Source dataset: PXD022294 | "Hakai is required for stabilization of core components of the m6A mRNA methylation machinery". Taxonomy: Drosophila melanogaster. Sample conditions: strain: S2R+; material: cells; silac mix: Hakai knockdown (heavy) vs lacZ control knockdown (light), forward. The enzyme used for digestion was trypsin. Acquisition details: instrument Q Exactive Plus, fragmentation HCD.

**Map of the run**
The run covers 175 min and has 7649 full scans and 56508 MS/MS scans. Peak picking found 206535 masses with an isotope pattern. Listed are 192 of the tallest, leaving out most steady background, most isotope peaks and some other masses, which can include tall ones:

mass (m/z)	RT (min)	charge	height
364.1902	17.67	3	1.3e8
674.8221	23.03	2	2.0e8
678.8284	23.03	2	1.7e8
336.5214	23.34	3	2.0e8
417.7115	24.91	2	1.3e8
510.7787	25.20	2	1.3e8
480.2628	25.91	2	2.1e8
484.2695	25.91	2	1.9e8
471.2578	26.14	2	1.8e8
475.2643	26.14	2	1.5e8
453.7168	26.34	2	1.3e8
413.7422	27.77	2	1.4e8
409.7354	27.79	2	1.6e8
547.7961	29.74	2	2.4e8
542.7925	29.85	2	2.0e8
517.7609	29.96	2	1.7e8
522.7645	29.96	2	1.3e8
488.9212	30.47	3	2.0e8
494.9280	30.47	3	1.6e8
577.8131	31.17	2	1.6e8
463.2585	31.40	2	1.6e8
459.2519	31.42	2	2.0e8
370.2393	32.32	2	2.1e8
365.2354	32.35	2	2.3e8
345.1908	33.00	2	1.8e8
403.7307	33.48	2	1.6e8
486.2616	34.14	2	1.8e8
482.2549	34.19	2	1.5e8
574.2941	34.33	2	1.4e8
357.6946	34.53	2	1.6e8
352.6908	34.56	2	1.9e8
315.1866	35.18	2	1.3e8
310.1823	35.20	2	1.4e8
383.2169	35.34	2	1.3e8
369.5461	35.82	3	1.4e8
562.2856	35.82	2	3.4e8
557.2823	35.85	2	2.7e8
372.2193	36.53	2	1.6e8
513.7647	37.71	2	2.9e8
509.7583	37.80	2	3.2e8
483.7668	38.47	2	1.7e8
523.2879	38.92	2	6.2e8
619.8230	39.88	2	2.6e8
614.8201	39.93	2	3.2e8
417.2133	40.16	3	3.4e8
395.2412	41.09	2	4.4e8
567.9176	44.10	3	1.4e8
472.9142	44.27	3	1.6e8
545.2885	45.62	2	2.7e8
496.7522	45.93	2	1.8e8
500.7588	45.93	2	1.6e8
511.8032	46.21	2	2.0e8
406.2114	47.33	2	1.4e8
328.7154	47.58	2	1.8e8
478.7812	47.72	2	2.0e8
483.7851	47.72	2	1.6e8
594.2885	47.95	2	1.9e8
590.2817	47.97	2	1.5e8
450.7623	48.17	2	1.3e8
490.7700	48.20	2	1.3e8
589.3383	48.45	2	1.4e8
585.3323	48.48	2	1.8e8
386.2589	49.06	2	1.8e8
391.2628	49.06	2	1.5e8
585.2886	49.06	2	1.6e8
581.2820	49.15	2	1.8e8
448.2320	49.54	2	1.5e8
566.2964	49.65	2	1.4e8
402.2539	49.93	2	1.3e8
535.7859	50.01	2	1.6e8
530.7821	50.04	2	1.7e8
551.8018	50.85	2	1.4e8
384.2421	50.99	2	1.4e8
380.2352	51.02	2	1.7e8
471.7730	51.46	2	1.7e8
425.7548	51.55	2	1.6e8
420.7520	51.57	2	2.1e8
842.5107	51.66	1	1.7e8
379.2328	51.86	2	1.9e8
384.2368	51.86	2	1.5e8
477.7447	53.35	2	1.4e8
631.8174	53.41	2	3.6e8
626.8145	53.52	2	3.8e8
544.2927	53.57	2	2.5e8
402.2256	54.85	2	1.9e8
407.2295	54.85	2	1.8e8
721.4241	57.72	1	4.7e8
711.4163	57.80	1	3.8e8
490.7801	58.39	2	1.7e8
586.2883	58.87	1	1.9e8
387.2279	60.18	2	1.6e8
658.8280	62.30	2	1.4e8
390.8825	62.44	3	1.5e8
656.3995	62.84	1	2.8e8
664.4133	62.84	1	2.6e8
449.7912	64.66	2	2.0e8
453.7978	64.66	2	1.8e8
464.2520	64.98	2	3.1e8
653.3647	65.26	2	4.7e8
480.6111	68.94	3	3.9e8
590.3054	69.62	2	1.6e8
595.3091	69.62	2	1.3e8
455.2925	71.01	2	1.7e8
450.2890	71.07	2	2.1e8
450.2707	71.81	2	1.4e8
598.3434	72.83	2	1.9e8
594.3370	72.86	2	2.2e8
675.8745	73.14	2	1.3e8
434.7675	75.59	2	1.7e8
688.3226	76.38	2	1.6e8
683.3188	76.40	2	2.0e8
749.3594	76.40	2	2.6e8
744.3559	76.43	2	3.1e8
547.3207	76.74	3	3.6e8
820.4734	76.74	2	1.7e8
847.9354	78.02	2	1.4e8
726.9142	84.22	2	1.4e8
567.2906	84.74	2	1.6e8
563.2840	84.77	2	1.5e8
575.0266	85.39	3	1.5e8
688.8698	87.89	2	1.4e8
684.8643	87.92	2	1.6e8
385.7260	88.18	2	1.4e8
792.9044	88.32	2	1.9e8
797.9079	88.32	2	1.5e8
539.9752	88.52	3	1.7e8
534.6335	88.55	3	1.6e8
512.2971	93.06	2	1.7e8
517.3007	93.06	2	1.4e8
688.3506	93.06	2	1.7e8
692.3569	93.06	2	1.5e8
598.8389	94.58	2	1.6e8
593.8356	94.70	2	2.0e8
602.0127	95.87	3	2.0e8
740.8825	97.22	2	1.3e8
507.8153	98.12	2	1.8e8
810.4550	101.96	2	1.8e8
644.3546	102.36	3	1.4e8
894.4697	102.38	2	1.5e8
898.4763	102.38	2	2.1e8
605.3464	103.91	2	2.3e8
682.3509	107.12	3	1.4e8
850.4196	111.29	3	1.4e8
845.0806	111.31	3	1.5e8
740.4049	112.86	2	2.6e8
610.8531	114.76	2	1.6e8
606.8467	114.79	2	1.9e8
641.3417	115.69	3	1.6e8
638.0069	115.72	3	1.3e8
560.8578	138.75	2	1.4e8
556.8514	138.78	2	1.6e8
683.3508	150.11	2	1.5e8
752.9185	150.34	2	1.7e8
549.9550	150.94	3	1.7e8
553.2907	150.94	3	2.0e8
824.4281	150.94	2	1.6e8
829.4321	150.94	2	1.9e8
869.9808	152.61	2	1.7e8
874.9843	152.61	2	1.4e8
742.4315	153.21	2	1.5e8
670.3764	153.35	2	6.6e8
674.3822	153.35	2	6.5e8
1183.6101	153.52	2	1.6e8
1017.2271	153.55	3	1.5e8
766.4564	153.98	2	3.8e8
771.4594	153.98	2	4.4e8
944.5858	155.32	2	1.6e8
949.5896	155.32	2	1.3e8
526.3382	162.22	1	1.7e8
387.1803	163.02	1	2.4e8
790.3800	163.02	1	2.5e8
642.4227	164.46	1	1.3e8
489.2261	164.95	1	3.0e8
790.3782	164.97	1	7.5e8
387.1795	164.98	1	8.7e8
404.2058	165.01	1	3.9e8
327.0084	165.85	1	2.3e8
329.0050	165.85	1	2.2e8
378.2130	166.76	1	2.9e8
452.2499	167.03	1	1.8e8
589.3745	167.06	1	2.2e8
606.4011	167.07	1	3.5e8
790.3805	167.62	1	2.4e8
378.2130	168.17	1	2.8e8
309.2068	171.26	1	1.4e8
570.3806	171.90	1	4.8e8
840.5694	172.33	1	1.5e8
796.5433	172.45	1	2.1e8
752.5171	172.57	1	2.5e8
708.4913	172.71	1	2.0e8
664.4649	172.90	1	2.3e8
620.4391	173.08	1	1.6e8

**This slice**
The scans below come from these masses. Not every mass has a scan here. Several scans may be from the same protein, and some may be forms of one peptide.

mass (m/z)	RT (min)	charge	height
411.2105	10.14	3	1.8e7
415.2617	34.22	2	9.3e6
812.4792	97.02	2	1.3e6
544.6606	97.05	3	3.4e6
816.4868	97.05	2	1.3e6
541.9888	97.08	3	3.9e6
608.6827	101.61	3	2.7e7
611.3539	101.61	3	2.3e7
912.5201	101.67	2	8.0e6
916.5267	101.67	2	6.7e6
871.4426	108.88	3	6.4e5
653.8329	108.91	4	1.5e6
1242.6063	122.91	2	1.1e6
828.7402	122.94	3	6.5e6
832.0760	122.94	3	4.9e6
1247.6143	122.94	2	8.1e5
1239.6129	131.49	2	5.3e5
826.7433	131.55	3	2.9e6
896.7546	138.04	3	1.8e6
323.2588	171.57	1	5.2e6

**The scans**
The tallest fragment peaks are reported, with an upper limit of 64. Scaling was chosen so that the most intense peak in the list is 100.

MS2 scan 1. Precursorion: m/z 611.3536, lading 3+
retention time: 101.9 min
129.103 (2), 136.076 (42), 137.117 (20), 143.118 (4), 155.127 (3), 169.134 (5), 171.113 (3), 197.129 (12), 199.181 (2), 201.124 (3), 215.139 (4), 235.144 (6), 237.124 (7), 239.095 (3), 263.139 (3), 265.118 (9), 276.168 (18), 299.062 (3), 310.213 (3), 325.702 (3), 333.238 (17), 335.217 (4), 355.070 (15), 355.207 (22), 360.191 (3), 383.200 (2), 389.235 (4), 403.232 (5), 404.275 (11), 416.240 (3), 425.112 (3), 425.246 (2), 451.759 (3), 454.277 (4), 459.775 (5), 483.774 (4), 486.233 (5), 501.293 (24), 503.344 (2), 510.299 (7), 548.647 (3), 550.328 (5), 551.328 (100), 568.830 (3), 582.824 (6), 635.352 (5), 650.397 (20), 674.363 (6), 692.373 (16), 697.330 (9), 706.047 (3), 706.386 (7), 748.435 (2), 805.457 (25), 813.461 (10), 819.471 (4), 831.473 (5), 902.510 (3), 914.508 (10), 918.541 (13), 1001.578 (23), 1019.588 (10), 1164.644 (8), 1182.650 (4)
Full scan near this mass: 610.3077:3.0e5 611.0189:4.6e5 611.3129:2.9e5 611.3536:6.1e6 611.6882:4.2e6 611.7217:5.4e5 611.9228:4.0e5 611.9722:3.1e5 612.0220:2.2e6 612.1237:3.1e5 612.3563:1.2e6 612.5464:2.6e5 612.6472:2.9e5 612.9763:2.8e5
Rank 1: VAPHSSIILTYVPVK[Label:13C(6)15N(2)]AE (99%)
Protein: alpha-glucosidase (CD98hc, A0A0B4KGE4)
Marked peaks: 136.076: Y immonium; 143.118: a2; 169.134: internal VP-CO; 171.113: b2; 197.129: internal VP; 201.124: internal SI; 215.139: internal LT; 235.144: internal YV-CO; 237.124: internal TY-CO; 263.139: internal YV; 265.118: internal TY; 276.168: y5(2+); 325.702: y6(2+); 333.238: internal PVK[Label:13C(6)15N(2)]; 355.207: y3; 360.191: internal YVP; 403.232: b8(2+); 404.275: internal PVK[Label:13C(6)15N(2)]A; 454.277: y4; 459.775: b9(2+); 501.293: b10-H2O(2+); 510.299: b10(2+); 551.328: y5; 582.824: b11-H2O(2+); 635.352: internal PHSSII; 650.397: y6; 674.363: b7-H2O; 692.373: b7; 805.457: b8; 813.461: y7; 831.473: y15(2+); 914.508: y8; 918.541: b9; 1001.578: b10-H2O; 1019.588: b10; 1164.644: b11-H2O; 1182.650: b11

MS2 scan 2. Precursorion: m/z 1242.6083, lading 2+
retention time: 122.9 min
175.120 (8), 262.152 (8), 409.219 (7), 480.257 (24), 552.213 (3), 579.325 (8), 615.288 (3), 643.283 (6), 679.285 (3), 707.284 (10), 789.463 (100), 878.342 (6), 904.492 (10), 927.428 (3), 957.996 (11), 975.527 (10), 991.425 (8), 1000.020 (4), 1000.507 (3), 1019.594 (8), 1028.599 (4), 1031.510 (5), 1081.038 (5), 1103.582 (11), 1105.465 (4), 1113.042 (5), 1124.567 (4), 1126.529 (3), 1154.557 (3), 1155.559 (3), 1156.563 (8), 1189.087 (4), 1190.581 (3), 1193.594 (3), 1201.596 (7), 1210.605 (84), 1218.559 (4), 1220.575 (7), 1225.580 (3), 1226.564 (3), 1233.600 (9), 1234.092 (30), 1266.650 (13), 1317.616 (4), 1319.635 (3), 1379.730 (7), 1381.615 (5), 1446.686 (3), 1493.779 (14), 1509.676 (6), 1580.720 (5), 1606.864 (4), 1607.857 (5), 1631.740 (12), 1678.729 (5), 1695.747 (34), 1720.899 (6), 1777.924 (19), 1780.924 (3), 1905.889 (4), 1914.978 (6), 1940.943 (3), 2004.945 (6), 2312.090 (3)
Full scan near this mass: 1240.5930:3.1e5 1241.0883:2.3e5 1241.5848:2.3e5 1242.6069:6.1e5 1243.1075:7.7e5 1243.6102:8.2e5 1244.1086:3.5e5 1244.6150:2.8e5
Rank 1: TASYM[Oxidation]HGNLNLYQADPLVAFSR (99%)
Protein: alpha-glucosidase (CD98hc, A0A0B4KGE4)
Marked peaks: 175.120: y1; 262.152: y2; 409.219: y3; 480.257: y4; 552.213: b5-H2O; 579.325: y5; 643.283: b6-CH4SO; 679.285: a6; 707.284: b6; 789.463: y7; 878.342: b8; 904.492: y8; 927.428: b9-CH4SO; 957.996: y17(2+); 975.527: y9; 991.425: b9; 1031.510: y18(2+); 1081.038: y19-CH4SO(2+); 1103.582: y10; 1105.465: b10; 1113.042: y19(2+); 1124.567: y20-CH4SO(2+); 1154.557: b11-CH4SO; 1155.559: b21(2+); 1156.563: y20(2+); 1210.605: prec-CH4SO(2+); 1218.559: b11; 1233.600: prec-H2O(2+); 1234.092: prec-NH3(2+); 1266.650: y11; 1317.616: b12-CH4SO; 1379.730: y12; 1381.615: b12; 1493.779: y13; 1509.676: b13; 1580.720: b14; 1606.864: y14; 1607.857: y14 iso1; 1631.740: b15-CH4SO; 1678.729: b15-NH3; 1695.747: b15; 1720.899: y15; 1777.924: y16; 1905.889: b17; 1914.978: y17; 1940.943: b18-CH4SO; 2004.945: b18; 2312.090: y20

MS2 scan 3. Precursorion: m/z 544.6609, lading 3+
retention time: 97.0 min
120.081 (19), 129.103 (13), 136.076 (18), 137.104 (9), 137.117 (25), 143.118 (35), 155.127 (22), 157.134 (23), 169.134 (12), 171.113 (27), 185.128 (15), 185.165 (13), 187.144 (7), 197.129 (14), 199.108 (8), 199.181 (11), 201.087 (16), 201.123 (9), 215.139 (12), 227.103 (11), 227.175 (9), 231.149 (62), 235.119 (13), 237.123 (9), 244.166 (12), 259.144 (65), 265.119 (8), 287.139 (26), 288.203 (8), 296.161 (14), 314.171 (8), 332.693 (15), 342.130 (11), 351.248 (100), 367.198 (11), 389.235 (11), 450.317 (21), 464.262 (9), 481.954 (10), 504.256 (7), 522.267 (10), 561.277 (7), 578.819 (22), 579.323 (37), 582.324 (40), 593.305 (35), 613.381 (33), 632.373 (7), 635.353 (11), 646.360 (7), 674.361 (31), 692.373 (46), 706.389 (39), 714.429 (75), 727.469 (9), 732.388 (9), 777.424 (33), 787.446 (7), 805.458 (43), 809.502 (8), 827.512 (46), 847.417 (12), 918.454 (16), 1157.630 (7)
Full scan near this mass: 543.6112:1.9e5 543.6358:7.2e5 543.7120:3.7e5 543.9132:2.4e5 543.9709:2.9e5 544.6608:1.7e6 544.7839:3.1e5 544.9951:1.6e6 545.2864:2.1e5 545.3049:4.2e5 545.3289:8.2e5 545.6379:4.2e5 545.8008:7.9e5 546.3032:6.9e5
Compared with scan 1, the neutral mass is about 200.08 Da lighter. Recurring here: that scan's b2, b7 and b8. Shifted by that mass: that scan's y3 to 155.127 (y1 here), y5 to 351.248 (y3 here), y6 to 450.317 (y4 here), y7 to 613.381 (y5 here), y8 to 714.429 (y6 here).
Rank 1: VAPHSSIILTYVPVK[Label:13C(6)15N(2)] (99%)
Protein: alpha-glucosidase (CD98hc, A0A0B4KGE4)
Marked peaks: 136.076: Y immonium; 137.117: y1-H2O; 143.118: a2; 155.127: y1; 171.113: b2; 351.248: y3; 450.317: y4; 522.267: internal PHSSI; 561.277: b6-H2O; 613.381: y5; 635.353: internal PHSSII; 674.361: b7-H2O; 692.373: b7; 714.429: y6; 787.446: b8-H2O; 805.458: b8; 809.502: y7-H2O; 827.512: y7

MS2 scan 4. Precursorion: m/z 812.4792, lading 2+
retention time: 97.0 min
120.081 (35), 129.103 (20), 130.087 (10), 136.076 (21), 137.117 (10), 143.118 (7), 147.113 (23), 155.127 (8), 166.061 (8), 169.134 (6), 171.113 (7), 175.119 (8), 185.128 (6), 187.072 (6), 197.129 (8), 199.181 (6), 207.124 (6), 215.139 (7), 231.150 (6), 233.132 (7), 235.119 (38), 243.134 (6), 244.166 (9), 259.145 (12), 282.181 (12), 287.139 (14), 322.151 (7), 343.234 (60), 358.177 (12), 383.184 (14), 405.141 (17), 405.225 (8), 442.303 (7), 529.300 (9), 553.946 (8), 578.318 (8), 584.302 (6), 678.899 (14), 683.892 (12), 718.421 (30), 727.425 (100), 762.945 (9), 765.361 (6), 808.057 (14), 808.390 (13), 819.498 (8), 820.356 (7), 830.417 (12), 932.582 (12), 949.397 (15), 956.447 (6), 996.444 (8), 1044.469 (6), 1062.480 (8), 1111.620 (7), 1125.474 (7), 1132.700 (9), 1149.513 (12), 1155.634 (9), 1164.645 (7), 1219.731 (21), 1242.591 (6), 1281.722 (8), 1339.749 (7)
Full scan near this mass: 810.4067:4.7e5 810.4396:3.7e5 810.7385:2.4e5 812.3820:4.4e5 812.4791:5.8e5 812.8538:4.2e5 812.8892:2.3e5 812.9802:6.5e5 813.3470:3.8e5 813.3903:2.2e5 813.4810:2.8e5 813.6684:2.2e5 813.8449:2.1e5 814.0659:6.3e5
Relative to scan 3, this peptide measures about 8.02 Da lighter. Recurring here: scan 3's b2. Moved by the same mass: scan 3's y1 to 147.113, y3 to 343.234, y4 to 442.303, y7 to 819.498.
Rank 1: VAPHSSIILTYVPVK (99%)
Protein: alpha-glucosidase (CD98hc, A0A0B4KGE4)
Marked peaks: 129.103: y1-H2O; 130.087: y1-NH3; 136.076: Y immonium; 143.118: a2; 147.113: y1; 169.134: internal VP-CO; 171.113: b2; 197.129: internal VP; 207.124: internal PH-CO; 215.139: internal LT; 235.119: internal PH; 322.151: internal PHS; 343.234: y3; 405.225: b4; 442.303: y4; 678.899: y12(2+); 718.421: y13-H2O(2+); 727.425: y13(2+); 762.945: y14(2+); 819.498: y7; 932.582: y8; 1132.700: y10; 1164.645: b11-H2O; 1219.731: y11; 1281.722: b12

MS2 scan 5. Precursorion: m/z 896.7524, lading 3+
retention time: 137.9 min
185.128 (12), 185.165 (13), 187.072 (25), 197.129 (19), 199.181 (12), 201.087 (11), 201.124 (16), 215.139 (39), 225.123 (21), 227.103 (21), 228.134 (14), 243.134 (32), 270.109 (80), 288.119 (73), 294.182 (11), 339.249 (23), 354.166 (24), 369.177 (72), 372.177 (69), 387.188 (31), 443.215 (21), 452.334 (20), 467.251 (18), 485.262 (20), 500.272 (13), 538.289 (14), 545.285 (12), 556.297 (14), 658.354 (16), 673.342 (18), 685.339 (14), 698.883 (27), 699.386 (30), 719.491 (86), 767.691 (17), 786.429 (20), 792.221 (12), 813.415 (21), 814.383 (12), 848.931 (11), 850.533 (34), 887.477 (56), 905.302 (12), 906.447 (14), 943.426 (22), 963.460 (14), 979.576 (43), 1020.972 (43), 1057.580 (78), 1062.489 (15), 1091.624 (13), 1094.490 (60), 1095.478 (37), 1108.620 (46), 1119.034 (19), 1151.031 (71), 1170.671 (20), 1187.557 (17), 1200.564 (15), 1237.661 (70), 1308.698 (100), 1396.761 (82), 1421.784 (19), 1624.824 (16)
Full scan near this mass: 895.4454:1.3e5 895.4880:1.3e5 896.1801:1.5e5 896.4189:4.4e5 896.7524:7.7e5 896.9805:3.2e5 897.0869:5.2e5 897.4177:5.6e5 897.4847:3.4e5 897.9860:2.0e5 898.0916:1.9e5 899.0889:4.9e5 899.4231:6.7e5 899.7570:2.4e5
Rank 1: unassigned

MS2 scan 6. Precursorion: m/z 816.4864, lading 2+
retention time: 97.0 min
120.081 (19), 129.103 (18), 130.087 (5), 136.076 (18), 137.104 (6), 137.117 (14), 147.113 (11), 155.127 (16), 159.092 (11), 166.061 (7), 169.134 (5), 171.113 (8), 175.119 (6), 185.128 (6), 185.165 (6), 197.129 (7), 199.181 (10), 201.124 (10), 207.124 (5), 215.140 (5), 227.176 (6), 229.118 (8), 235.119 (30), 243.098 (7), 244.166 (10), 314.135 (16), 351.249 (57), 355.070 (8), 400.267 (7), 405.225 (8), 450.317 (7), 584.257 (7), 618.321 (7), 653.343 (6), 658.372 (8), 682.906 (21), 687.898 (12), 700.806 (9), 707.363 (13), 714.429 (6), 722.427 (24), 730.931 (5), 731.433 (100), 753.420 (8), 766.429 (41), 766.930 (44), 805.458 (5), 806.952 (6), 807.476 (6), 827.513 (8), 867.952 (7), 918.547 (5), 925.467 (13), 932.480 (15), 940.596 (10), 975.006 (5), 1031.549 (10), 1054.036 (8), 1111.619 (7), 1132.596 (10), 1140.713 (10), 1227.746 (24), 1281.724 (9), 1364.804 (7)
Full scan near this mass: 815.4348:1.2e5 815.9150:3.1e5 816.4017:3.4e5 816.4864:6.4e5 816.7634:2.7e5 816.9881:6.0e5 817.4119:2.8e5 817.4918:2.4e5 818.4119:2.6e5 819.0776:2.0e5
Same neutral mass as scan 3, at another charge and at about the same time. Recurring here: scan 3's b2, b8, y1, y3, y4, y6 and y7.
Rank 1: VAPHSSIILTYVPVK[Label:13C(6)15N(2)] (99%)
Protein: alpha-glucosidase (CD98hc, A0A0B4KGE4)
Marked peaks: 136.076: Y immonium; 137.117: y1-H2O; 155.127: y1; 169.134: internal VP-CO; 171.113: b2; 197.129: internal VP; 199.181: internal II-CO; 201.124: internal SI; 207.124: internal PH-CO; 215.140: internal LT; 227.176: internal II; 235.119: internal PH; 351.249: y3; 405.225: b4; 450.317: y4; 682.906: y12(2+); 714.429: y6; 722.427: y13-H2O(2+); 731.433: y13(2+); 805.458: b8; 807.476: prec-H2O(2+); 827.513: y7; 918.547: b9; 940.596: y8; 1140.713: y10; 1227.746: y11; 1281.724: b12; 1364.804: y12

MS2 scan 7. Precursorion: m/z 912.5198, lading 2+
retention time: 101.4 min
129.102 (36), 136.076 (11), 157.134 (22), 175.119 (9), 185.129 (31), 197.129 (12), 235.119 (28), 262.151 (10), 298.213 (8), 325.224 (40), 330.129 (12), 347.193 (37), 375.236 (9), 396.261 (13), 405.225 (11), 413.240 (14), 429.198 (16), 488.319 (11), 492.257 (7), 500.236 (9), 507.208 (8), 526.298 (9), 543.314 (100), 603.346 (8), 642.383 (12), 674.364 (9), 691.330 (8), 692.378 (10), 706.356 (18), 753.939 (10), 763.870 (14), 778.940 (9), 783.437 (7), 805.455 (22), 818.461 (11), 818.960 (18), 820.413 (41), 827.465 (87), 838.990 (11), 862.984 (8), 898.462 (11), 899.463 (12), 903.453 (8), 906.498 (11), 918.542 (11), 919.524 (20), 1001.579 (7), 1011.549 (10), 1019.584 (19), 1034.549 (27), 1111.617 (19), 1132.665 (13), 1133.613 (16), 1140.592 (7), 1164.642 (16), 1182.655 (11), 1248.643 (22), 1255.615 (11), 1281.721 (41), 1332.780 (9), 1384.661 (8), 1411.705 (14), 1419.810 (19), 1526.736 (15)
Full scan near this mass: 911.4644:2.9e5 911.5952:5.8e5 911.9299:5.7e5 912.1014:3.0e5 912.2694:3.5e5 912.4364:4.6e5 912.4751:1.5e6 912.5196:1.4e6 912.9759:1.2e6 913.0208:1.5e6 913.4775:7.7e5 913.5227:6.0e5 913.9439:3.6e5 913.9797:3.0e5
Relative to scan 1, the neutral mass is about 8.01 Da lighter. Recurring here: scan 1's b7, b8, b9, b10 and b11. Moved by the same mass, divided by the ion's charge: that scan's y3 to 347.193, y5 to 543.314, y6 to 642.383, y8 to 906.498, y15(2+) to 827.465.
Rank 1: VAPHSSIILTYVPVKAE (99%)
Protein: alpha-glucosidase (CD98hc, A0A0B4KGE4)
Marked peaks: 136.076: Y immonium; 197.129: internal VP; 235.119: internal PH; 325.224: internal PVK; 347.193: y3; 396.261: internal PVKA; 405.225: b4; 492.257: b5; 543.314: y5; 642.383: y6; 674.364: b7-H2O; 692.378: b7; 778.940: y14(2+); 805.455: b8; 818.461: y15-H2O(2+); 818.960: y15-H2O(2+) iso1; 827.465: y15(2+); 838.990: b16(2+); 862.984: y16(2+); 906.498: y8; 918.542: b9; 1001.579: b10-H2O; 1019.584: b10; 1132.665: y10; 1164.642: b11-H2O; 1182.655: b11; 1281.721: b12; 1332.780: y12; 1419.810: y13
Likely interfering peptide: AILDYDVDSTKDIISR (2+, m/z 912.48): 175.119: y1; 185.129: b2; 262.151: y2; 298.213: b3; 375.236: y3; 413.240: b4; 488.319: y4; 603.346: y5; 691.330: b6; 919.524: y8; 1034.549: y9; 1133.613: y10; 1248.643: y11; 1411.705: y12; 1526.736: y13

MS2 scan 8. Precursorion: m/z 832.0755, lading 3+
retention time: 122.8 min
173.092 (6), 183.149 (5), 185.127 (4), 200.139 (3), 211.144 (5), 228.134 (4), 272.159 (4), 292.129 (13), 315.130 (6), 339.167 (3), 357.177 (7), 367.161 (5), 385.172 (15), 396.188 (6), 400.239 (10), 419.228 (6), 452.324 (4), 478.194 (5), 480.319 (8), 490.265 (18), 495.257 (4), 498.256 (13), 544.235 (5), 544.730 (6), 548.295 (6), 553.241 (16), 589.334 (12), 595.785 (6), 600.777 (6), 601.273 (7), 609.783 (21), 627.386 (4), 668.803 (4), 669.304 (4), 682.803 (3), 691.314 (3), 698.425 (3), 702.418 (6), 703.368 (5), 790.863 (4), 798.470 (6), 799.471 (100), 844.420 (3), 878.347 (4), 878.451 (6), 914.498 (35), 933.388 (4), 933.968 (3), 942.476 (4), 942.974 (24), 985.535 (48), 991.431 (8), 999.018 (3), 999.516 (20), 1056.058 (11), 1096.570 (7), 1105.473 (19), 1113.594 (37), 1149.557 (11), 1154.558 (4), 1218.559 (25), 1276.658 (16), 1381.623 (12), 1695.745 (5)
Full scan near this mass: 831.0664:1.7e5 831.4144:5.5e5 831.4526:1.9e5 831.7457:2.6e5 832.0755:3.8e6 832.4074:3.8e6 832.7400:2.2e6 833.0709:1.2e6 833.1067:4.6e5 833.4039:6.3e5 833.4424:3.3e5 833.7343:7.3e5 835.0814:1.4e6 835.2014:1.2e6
Against scan 2, this peptide measures about 10.00 Da heavier. Shared peaks include that scan's b8, b9, b10, b11, b12 and b15. Shifted by that mass: that scan's y1 to 185.127, y2 to 272.159, y3 to 419.228, y4 to 490.265, y5 to 589.334.
Rank 1: TASYM[Oxidation]HGNLNLYQADPLVAFSR[Label:13C(6)15N(4)] (98%)
Protein: alpha-glucosidase (CD98hc, A0A0B4KGE4)
Marked peaks: 173.092: b2; 183.149: internal PL-CO; 185.127: y1; 200.139: internal NL-CO; 211.144: internal PL; 228.134: internal NL; 272.159: y2; 292.129: internal YQ; 315.130: internal QAD; 400.239: y7(2+); 419.228: y3; 478.194: internal YQAD; 490.265: y4; 544.235: b10-H2O(2+); 544.730: b10-NH3(2+); 548.295: y10-H2O(2+); 553.241: b10(2+); 589.334: y5; 600.777: b11-H2O(2+); 601.273: b11-NH3(2+); 609.783: b11(2+); 682.803: b12-NH3(2+); 691.314: b12(2+); 702.418: y6; 790.863: b14(2+); 799.471: y7; 878.347: b8; 914.498: y8; 985.535: y9; 991.431: b9; 1096.570: y10-NH3; 1105.473: b10; 1113.594: y10; 1154.558: b11-CH4SO; 1218.559: b11; 1276.658: y11; 1381.623: b12; 1695.745: b15

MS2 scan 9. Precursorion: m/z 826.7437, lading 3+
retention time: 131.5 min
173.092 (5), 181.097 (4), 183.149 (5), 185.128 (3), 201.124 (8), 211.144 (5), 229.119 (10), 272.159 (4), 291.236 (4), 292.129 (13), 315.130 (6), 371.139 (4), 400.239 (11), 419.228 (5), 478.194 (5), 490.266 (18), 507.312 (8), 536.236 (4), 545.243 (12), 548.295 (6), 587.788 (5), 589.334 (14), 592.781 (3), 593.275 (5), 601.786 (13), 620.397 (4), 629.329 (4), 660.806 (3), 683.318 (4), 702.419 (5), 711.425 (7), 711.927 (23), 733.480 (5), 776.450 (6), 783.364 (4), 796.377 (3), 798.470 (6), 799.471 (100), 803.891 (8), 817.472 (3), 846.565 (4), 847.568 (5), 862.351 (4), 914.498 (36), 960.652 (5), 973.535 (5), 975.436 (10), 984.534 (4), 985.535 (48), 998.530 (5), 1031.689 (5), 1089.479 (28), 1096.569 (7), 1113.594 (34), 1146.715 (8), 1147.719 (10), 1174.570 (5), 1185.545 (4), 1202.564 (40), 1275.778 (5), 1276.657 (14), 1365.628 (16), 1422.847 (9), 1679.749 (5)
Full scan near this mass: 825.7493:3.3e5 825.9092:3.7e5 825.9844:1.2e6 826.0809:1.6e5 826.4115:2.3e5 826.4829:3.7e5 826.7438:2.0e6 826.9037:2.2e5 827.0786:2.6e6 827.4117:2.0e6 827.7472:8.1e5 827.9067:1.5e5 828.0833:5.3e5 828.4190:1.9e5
Relative to scan 8, the neutral mass is about 16.00 Da lighter. Shared peaks include scan 8's y5, y6, y7, y7(2+), y8, y9, y10 and y11. Moved by the same mass, divided by the ion's charge: that scan's b8 to 862.351, b9 to 975.436, b10 to 1089.479, b10(2+) to 545.243, b11 to 1202.564.
Rank 1: TASYMHGNLNLYQADPLVAFSR[Label:13C(6)15N(4)] (99%)
Protein: alpha-glucosidase (CD98hc, A0A0B4KGE4)
Marked peaks: 173.092: b2; 183.149: internal PL-CO; 185.128: y1; 211.144: internal PL; 272.159: y2; 292.129: internal YQ; 315.130: internal QAD; 400.239: y7(2+); 419.228: y3; 478.194: internal YQAD; 490.266: y4; 536.236: b10-H2O(2+); 545.243: b10(2+); 548.295: y10-H2O(2+); 589.334: y5; 592.781: b11-H2O(2+); 593.275: b11-NH3(2+); 601.786: b11(2+); 683.318: b12(2+); 702.419: y6; 799.471: y7; 862.351: b8; 914.498: y8; 975.436: b9; 985.535: y9; 1089.479: b10; 1096.569: y10-NH3; 1113.594: y10; 1174.570: a11; 1185.545: b11-NH3; 1202.564: b11; 1276.657: y11; 1365.628: b12; 1679.749: b15

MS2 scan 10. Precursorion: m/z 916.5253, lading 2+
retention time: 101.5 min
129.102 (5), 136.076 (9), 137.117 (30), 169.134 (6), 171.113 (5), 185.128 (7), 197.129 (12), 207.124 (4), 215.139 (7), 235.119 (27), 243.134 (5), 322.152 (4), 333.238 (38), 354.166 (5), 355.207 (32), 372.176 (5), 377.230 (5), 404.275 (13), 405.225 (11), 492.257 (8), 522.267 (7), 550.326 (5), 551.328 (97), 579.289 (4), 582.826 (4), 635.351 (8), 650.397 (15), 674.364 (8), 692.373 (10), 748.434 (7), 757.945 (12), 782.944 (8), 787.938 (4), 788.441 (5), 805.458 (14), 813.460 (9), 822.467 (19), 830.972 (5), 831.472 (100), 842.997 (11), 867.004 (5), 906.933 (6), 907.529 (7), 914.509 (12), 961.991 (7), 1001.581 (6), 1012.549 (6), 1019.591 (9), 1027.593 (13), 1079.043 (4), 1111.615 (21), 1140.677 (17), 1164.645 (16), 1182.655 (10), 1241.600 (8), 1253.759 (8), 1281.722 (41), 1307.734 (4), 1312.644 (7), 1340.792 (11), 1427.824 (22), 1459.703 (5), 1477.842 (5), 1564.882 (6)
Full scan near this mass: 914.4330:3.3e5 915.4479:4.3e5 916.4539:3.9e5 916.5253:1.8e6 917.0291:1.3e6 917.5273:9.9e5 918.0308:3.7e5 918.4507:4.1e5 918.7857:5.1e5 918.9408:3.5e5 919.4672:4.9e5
The same neutral mass as scan 1, at another charge and at about the same time. Shared peaks include scan 1's b10, b11, y3, y5, y6, y7, y8 and y15(2+).
Rank 1: VAPHSSIILTYVPVK[Label:13C(6)15N(2)]AE (99%)
Protein: alpha-glucosidase (CD98hc, A0A0B4KGE4)
Marked peaks: 136.076: Y immonium; 169.134: internal VP-CO; 171.113: b2; 197.129: internal VP; 207.124: internal PH-CO; 215.139: internal LT; 235.119: internal PH; 322.152: internal PHS; 333.238: internal PVK[Label:13C(6)15N(2)]; 355.207: y3; 377.230: a4; 404.275: internal PVK[Label:13C(6)15N(2)]A; 405.225: b4; 492.257: b5; 522.267: internal PHSSI; 551.328: y5; 579.289: b6; 582.826: b11-H2O(2+); 635.351: internal PHSSII; 650.397: y6; 674.364: b7-H2O; 692.373: b7; 782.944: y14(2+); 805.458: b8; 813.460: y7; 822.467: y15-H2O(2+); 831.472: y15(2+); 842.997: b16(2+); 914.509: y8; 1001.581: b10-H2O; 1019.591: b10; 1027.593: y9; 1140.677: y10; 1164.645: b11-H2O; 1182.655: b11; 1253.759: y11; 1281.722: b12; 1340.792: y12; 1427.824: y13; 1477.842: b14; 1564.882: y14

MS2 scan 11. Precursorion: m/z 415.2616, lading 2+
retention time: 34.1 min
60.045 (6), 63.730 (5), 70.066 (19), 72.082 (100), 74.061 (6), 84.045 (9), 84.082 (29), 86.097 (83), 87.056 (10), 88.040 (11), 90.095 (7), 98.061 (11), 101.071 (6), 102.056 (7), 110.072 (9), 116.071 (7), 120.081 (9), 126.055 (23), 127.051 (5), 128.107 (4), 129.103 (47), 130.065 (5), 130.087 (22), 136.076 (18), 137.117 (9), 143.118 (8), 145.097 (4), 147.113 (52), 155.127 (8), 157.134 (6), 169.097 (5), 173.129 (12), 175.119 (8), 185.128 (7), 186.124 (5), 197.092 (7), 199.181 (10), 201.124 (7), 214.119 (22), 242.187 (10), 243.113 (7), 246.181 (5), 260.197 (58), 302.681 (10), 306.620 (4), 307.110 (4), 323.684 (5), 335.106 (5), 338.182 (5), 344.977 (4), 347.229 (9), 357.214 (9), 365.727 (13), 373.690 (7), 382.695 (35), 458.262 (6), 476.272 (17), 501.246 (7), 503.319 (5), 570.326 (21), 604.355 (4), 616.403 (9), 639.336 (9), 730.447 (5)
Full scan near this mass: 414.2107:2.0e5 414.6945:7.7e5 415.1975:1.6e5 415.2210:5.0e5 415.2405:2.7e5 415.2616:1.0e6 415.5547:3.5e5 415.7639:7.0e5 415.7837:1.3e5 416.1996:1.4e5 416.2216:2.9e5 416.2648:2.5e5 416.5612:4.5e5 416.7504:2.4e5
Rank 1: VNLKDLK (99%)
Protein: alpha-glucosidase (CD98hc, A0A0B4KGE4)
Marked peaks: 72.082: V immonium; 84.082: K-NH3 immonium; 86.097: L/I immonium; 87.056: N immonium; 88.040: D immonium; 129.103: y1-H2O; 130.087: y1-NH3; 147.113: y1; 186.124: a2; 197.092: b2-NH3; 214.119: b2; 242.187: y2-H2O; 260.197: y2; 357.214: y3-H2O; 365.727: y6(2+); 503.319: y4; 570.326: b5; 616.403: y5; 730.447: y6

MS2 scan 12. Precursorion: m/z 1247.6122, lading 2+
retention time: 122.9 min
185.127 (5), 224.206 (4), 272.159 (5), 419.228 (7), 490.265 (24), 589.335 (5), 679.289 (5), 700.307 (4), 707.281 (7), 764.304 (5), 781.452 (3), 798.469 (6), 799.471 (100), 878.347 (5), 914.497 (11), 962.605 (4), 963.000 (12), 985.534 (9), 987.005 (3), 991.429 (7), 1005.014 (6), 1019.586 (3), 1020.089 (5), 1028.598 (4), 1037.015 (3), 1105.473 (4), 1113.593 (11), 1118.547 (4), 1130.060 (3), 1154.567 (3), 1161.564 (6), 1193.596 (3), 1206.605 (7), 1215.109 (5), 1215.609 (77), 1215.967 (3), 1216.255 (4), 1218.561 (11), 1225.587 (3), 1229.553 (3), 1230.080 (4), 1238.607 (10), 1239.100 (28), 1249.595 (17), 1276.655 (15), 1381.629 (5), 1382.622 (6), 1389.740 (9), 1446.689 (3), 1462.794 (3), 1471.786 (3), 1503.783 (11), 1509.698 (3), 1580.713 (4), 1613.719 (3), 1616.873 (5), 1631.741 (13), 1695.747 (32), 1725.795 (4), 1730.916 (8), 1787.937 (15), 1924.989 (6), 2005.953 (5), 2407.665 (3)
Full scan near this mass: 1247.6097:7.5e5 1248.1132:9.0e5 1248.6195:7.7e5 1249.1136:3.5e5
Same neutral mass as scan 8, in a different charge state and at about the same time. Shared peaks include that scan's y3, y4, y5, y7, y8, y9, y10 and y11.
Rank 1: TASYM[Oxidation]HGNLNLYQADPLVAFSR[Label:13C(6)15N(4)] (99%)
Protein: alpha-glucosidase (CD98hc, A0A0B4KGE4)
Marked peaks: 185.127: y1; 272.159: y2; 419.228: y3; 490.265: y4; 589.335: y5; 679.289: a6; 700.307: b7-CH4SO; 707.281: b6; 764.304: b7; 799.471: y7; 878.347: b8; 914.497: y8; 963.000: y17(2+); 985.534: y9; 991.429: b9; 1105.473: b10; 1113.593: y10; 1154.567: b11-CH4SO; 1161.564: y20(2+); 1215.609: prec-CH4SO(2+); 1218.561: b11; 1238.607: prec-H2O(2+); 1239.100: prec-NH3(2+); 1276.655: y11; 1381.629: b12; 1382.622: b12 iso1; 1389.740: y12; 1503.783: y13; 1580.713: b14; 1616.873: y14; 1631.741: b15-CH4SO; 1695.747: b15; 1730.916: y15; 1787.937: y16; 1924.989: y17

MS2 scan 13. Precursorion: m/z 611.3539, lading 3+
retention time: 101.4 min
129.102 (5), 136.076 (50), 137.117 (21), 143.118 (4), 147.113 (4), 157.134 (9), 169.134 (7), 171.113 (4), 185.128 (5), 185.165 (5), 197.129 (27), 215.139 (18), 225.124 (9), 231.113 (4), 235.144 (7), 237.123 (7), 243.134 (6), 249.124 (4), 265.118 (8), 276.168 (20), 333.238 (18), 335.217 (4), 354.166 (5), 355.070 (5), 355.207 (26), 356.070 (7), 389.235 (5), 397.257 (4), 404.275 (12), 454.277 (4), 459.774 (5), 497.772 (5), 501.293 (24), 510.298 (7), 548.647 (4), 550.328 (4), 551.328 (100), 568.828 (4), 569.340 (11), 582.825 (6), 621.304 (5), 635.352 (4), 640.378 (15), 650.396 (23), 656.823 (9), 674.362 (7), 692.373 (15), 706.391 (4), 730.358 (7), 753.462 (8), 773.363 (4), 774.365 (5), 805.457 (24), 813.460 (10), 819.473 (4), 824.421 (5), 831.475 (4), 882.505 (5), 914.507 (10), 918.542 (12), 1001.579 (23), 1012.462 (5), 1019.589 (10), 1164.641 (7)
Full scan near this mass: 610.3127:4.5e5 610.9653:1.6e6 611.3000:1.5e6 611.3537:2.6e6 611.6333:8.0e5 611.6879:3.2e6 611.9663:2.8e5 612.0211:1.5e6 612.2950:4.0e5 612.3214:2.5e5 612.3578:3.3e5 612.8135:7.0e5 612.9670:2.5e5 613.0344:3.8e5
Same precursor as scan 1 and at about the same time. The peaks in common include scan 1's y3, y4, y5, y5(2+), y6, y7, y8 and y15(2+).
Rank 1: VAPHSSIILTYVPVK[Label:13C(6)15N(2)]AE (99%)
Protein: alpha-glucosidase (CD98hc, A0A0B4KGE4)
Marked peaks: 136.076: Y immonium; 143.118: a2; 169.134: internal VP-CO; 171.113: b2; 197.129: internal VP; 215.139: internal LT; 237.123: internal TY-CO; 265.118: internal TY; 276.168: y5(2+); 333.238: internal PVK[Label:13C(6)15N(2)]; 355.207: y3; 404.275: internal PVK[Label:13C(6)15N(2)]A; 454.277: y4; 459.774: b9(2+); 501.293: b10-H2O(2+); 510.298: b10(2+); 551.328: y5; 582.825: b11-H2O(2+); 635.352: internal PHSSII; 650.396: y6; 674.362: b7-H2O; 692.373: b7; 805.457: b8; 813.460: y7; 831.475: y15(2+); 914.507: y8; 918.542: b9; 1001.579: b10-H2O; 1019.589: b10; 1164.641: b11-H2O

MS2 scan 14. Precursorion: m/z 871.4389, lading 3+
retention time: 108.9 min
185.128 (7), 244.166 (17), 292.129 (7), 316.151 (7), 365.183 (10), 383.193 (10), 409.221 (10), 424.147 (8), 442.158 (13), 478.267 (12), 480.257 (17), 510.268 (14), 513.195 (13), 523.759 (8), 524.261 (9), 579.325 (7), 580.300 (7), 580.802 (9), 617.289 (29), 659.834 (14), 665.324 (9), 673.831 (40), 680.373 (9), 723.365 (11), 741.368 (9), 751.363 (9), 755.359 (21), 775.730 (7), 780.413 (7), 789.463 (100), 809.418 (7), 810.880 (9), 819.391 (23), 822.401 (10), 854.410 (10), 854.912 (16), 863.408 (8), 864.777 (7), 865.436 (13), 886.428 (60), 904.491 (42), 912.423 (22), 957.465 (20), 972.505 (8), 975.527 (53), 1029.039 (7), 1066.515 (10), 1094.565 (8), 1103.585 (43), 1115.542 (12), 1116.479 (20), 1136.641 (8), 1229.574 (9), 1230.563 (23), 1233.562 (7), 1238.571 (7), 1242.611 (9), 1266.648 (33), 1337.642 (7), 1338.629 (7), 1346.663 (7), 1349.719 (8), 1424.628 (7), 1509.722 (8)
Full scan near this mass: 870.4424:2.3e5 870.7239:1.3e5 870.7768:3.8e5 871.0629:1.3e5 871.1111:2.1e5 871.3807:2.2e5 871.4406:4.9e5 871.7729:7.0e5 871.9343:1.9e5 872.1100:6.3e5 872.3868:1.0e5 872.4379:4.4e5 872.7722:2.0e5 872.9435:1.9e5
Compared with scan 2, the neutral mass is about 128.09 Da heavier. Recurring here: that scan's y3, y4, y5, y7, y8, y9, y10 and y11. Moved by the same mass: that scan's b10 to 1233.562 (b11 here), b11 to 1346.663 (b12 here), b12 to 1509.722 (b13 here).
Rank 1: KTASYM[Oxidation]HGNLNLYQADPLVAFSR (90%)
Protein: alpha-glucosidase (CD98hc, A0A0B4KGE4)
Marked peaks: 292.129: internal YQ; 409.221: y3; 480.257: y4; 579.325: y5; 617.289: b11(2+); 673.831: b12(2+); 755.359: b13(2+); 789.463: y7; 810.880: b14-NH3(2+); 819.391: b14(2+); 854.912: b15(2+); 865.436: prec-H2O(3+); 904.491: y8; 912.423: b16(2+); 975.527: y9; 1103.585: y10; 1233.562: b11; 1242.611: y22(2+); 1266.648: y11; 1346.663: b12; 1509.722: b13

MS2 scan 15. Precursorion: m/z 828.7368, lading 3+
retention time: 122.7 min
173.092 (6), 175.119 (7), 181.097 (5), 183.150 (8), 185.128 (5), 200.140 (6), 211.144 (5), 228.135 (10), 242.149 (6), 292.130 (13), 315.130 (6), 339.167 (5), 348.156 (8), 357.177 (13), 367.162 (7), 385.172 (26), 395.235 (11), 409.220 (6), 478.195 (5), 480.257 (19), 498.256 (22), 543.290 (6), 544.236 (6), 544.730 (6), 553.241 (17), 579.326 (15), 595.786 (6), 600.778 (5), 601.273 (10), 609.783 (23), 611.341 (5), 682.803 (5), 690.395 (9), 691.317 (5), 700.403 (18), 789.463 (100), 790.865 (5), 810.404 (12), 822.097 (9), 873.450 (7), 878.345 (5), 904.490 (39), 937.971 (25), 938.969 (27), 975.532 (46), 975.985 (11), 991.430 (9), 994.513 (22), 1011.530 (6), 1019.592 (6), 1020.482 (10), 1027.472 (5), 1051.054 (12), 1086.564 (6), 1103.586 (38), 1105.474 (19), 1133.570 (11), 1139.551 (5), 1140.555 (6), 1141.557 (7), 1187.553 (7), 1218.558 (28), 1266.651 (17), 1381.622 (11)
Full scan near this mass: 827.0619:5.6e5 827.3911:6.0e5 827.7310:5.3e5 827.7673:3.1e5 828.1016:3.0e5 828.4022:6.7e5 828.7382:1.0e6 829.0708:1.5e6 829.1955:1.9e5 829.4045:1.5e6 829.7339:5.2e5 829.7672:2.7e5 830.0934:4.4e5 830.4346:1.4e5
The same neutral mass as scan 2, in a different charge state and at about the same time. Recurring here: scan 2's y3, y4, y5, y7, y8, y9, y10 and y11.
Rank 1: TASYM[Oxidation]HGNLNLYQADPLVAFSR (99%)
Protein: alpha-glucosidase (CD98hc, A0A0B4KGE4)
Marked peaks: 173.092: b2; 175.119: y1; 183.150: internal PL-CO; 200.140: internal NL-CO; 211.144: internal PL; 228.135: internal NL; 292.130: internal YQ; 315.130: internal QAD; 395.235: y7(2+); 409.220: y3; 478.195: internal YQAD; 480.257: y4; 543.290: y10-H2O(2+); 544.236: b10-H2O(2+); 544.730: b10-NH3(2+); 553.241: b10(2+); 579.326: y5; 600.778: b11-H2O(2+); 601.273: b11-NH3(2+); 609.783: b11(2+); 682.803: b12-NH3(2+); 691.317: b12(2+); 789.463: y7; 790.865: b14(2+); 878.345: b8; 904.490: y8; 975.532: y9; 991.430: b9; 1086.564: y10-NH3; 1103.586: y10; 1105.474: b10; 1218.558: b11; 1266.651: y11; 1381.622: b12

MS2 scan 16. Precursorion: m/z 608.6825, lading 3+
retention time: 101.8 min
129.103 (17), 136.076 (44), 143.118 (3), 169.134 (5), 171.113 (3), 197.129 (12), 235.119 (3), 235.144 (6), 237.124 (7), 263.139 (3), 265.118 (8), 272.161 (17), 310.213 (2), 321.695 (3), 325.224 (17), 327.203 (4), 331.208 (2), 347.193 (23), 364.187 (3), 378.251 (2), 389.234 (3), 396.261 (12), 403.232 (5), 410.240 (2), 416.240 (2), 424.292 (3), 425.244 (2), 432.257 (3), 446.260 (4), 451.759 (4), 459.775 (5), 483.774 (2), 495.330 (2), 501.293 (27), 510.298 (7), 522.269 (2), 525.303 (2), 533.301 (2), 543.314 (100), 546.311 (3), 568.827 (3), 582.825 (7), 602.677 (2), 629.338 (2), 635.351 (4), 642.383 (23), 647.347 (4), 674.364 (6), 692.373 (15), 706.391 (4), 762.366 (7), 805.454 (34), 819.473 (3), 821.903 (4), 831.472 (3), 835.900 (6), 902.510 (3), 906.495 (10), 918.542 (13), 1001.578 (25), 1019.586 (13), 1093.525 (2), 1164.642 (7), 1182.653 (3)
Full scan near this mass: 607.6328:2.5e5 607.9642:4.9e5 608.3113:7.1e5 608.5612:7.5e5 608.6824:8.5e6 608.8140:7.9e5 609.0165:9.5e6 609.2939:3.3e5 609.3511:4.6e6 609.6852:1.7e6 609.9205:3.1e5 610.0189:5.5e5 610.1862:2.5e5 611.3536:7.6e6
Same neutral mass as scan 7, at another charge and at about the same time. The peaks in common include that scan's b8, b9, b10, b11, y3, y5, y6 and y8.
Rank 1: VAPHSSIILTYVPVKAE (99%)
Protein: alpha-glucosidase (CD98hc, A0A0B4KGE4)
Marked peaks: 136.076: Y immonium; 143.118: a2; 169.134: internal VP-CO; 171.113: b2; 197.129: internal VP; 235.119: internal PH; 235.144: internal YV-CO; 237.124: internal TY-CO; 263.139: internal YV; 265.118: internal TY; 272.161: y5(2+); 321.695: y6(2+); 325.224: internal PVK; 347.193: y3; 364.187: internal TYV; 396.261: internal PVKA; 403.232: b8(2+); 424.292: internal VPVK; 446.260: y4; 459.775: b9(2+); 501.293: b10-H2O(2+); 510.298: b10(2+); 522.269: internal PHSSI; 525.303: y5-H2O; 543.314: y5; 582.825: b11-H2O(2+); 602.677: prec-H2O(3+); 635.351: internal PHSSII; 642.383: y6; 674.364: b7-H2O; 692.373: b7; 805.454: b8; 906.495: y8; 918.542: b9; 1001.578: b10-H2O; 1019.586: b10; 1164.642: b11-H2O; 1182.653: b11

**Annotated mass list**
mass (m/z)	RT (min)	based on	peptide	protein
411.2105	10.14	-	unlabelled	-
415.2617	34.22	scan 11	VNLKDLK	CD98hc
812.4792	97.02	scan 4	VAPHSSIILTYVPVK	CD98hc
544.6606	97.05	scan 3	VAPHSSIILTYVPVK[Label:13C(6)15N(2)]	CD98hc
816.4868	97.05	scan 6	VAPHSSIILTYVPVK[Label:13C(6)15N(2)]	CD98hc
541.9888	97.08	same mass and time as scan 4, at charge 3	VAPHSSIILTYVPVK	CD98hc
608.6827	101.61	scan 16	VAPHSSIILTYVPVKAE	CD98hc
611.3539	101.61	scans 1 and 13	VAPHSSIILTYVPVK[Label:13C(6)15N(2)]AE	CD98hc
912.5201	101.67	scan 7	VAPHSSIILTYVPVKAE	CD98hc
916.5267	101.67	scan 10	VAPHSSIILTYVPVK[Label:13C(6)15N(2)]AE	CD98hc
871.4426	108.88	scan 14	KTASYM[Oxidation]HGNLNLYQADPLVAFSR	CD98hc
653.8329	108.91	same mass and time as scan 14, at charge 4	KTASYM[Oxidation]HGNLNLYQADPLVAFSR	CD98hc
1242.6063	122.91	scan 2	TASYM[Oxidation]HGNLNLYQADPLVAFSR	CD98hc
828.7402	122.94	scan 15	TASYM[Oxidation]HGNLNLYQADPLVAFSR	CD98hc
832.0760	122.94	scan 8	TASYM[Oxidation]HGNLNLYQADPLVAFSR[Label:13C(6)15N(4)]	CD98hc
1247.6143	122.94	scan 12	TASYM[Oxidation]HGNLNLYQADPLVAFSR[Label:13C(6)15N(4)]	CD98hc
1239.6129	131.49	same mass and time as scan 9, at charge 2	TASYMHGNLNLYQADPLVAFSR[Label:13C(6)15N(4)]	CD98hc
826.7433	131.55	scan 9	TASYMHGNLNLYQADPLVAFSR[Label:13C(6)15N(4)]	CD98hc
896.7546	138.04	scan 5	unlabelled	-
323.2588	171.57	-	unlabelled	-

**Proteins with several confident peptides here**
- Scans 1, 2, 3, 4, 6, 7, 8, 9, 10, 11, 12, 13, 14, 15 and 16: 5 peptides of alpha-glucosidase (CD98hc, A0A0B4KGE4). These scans cover residues 526-548 and 606-629 of its 629 residues.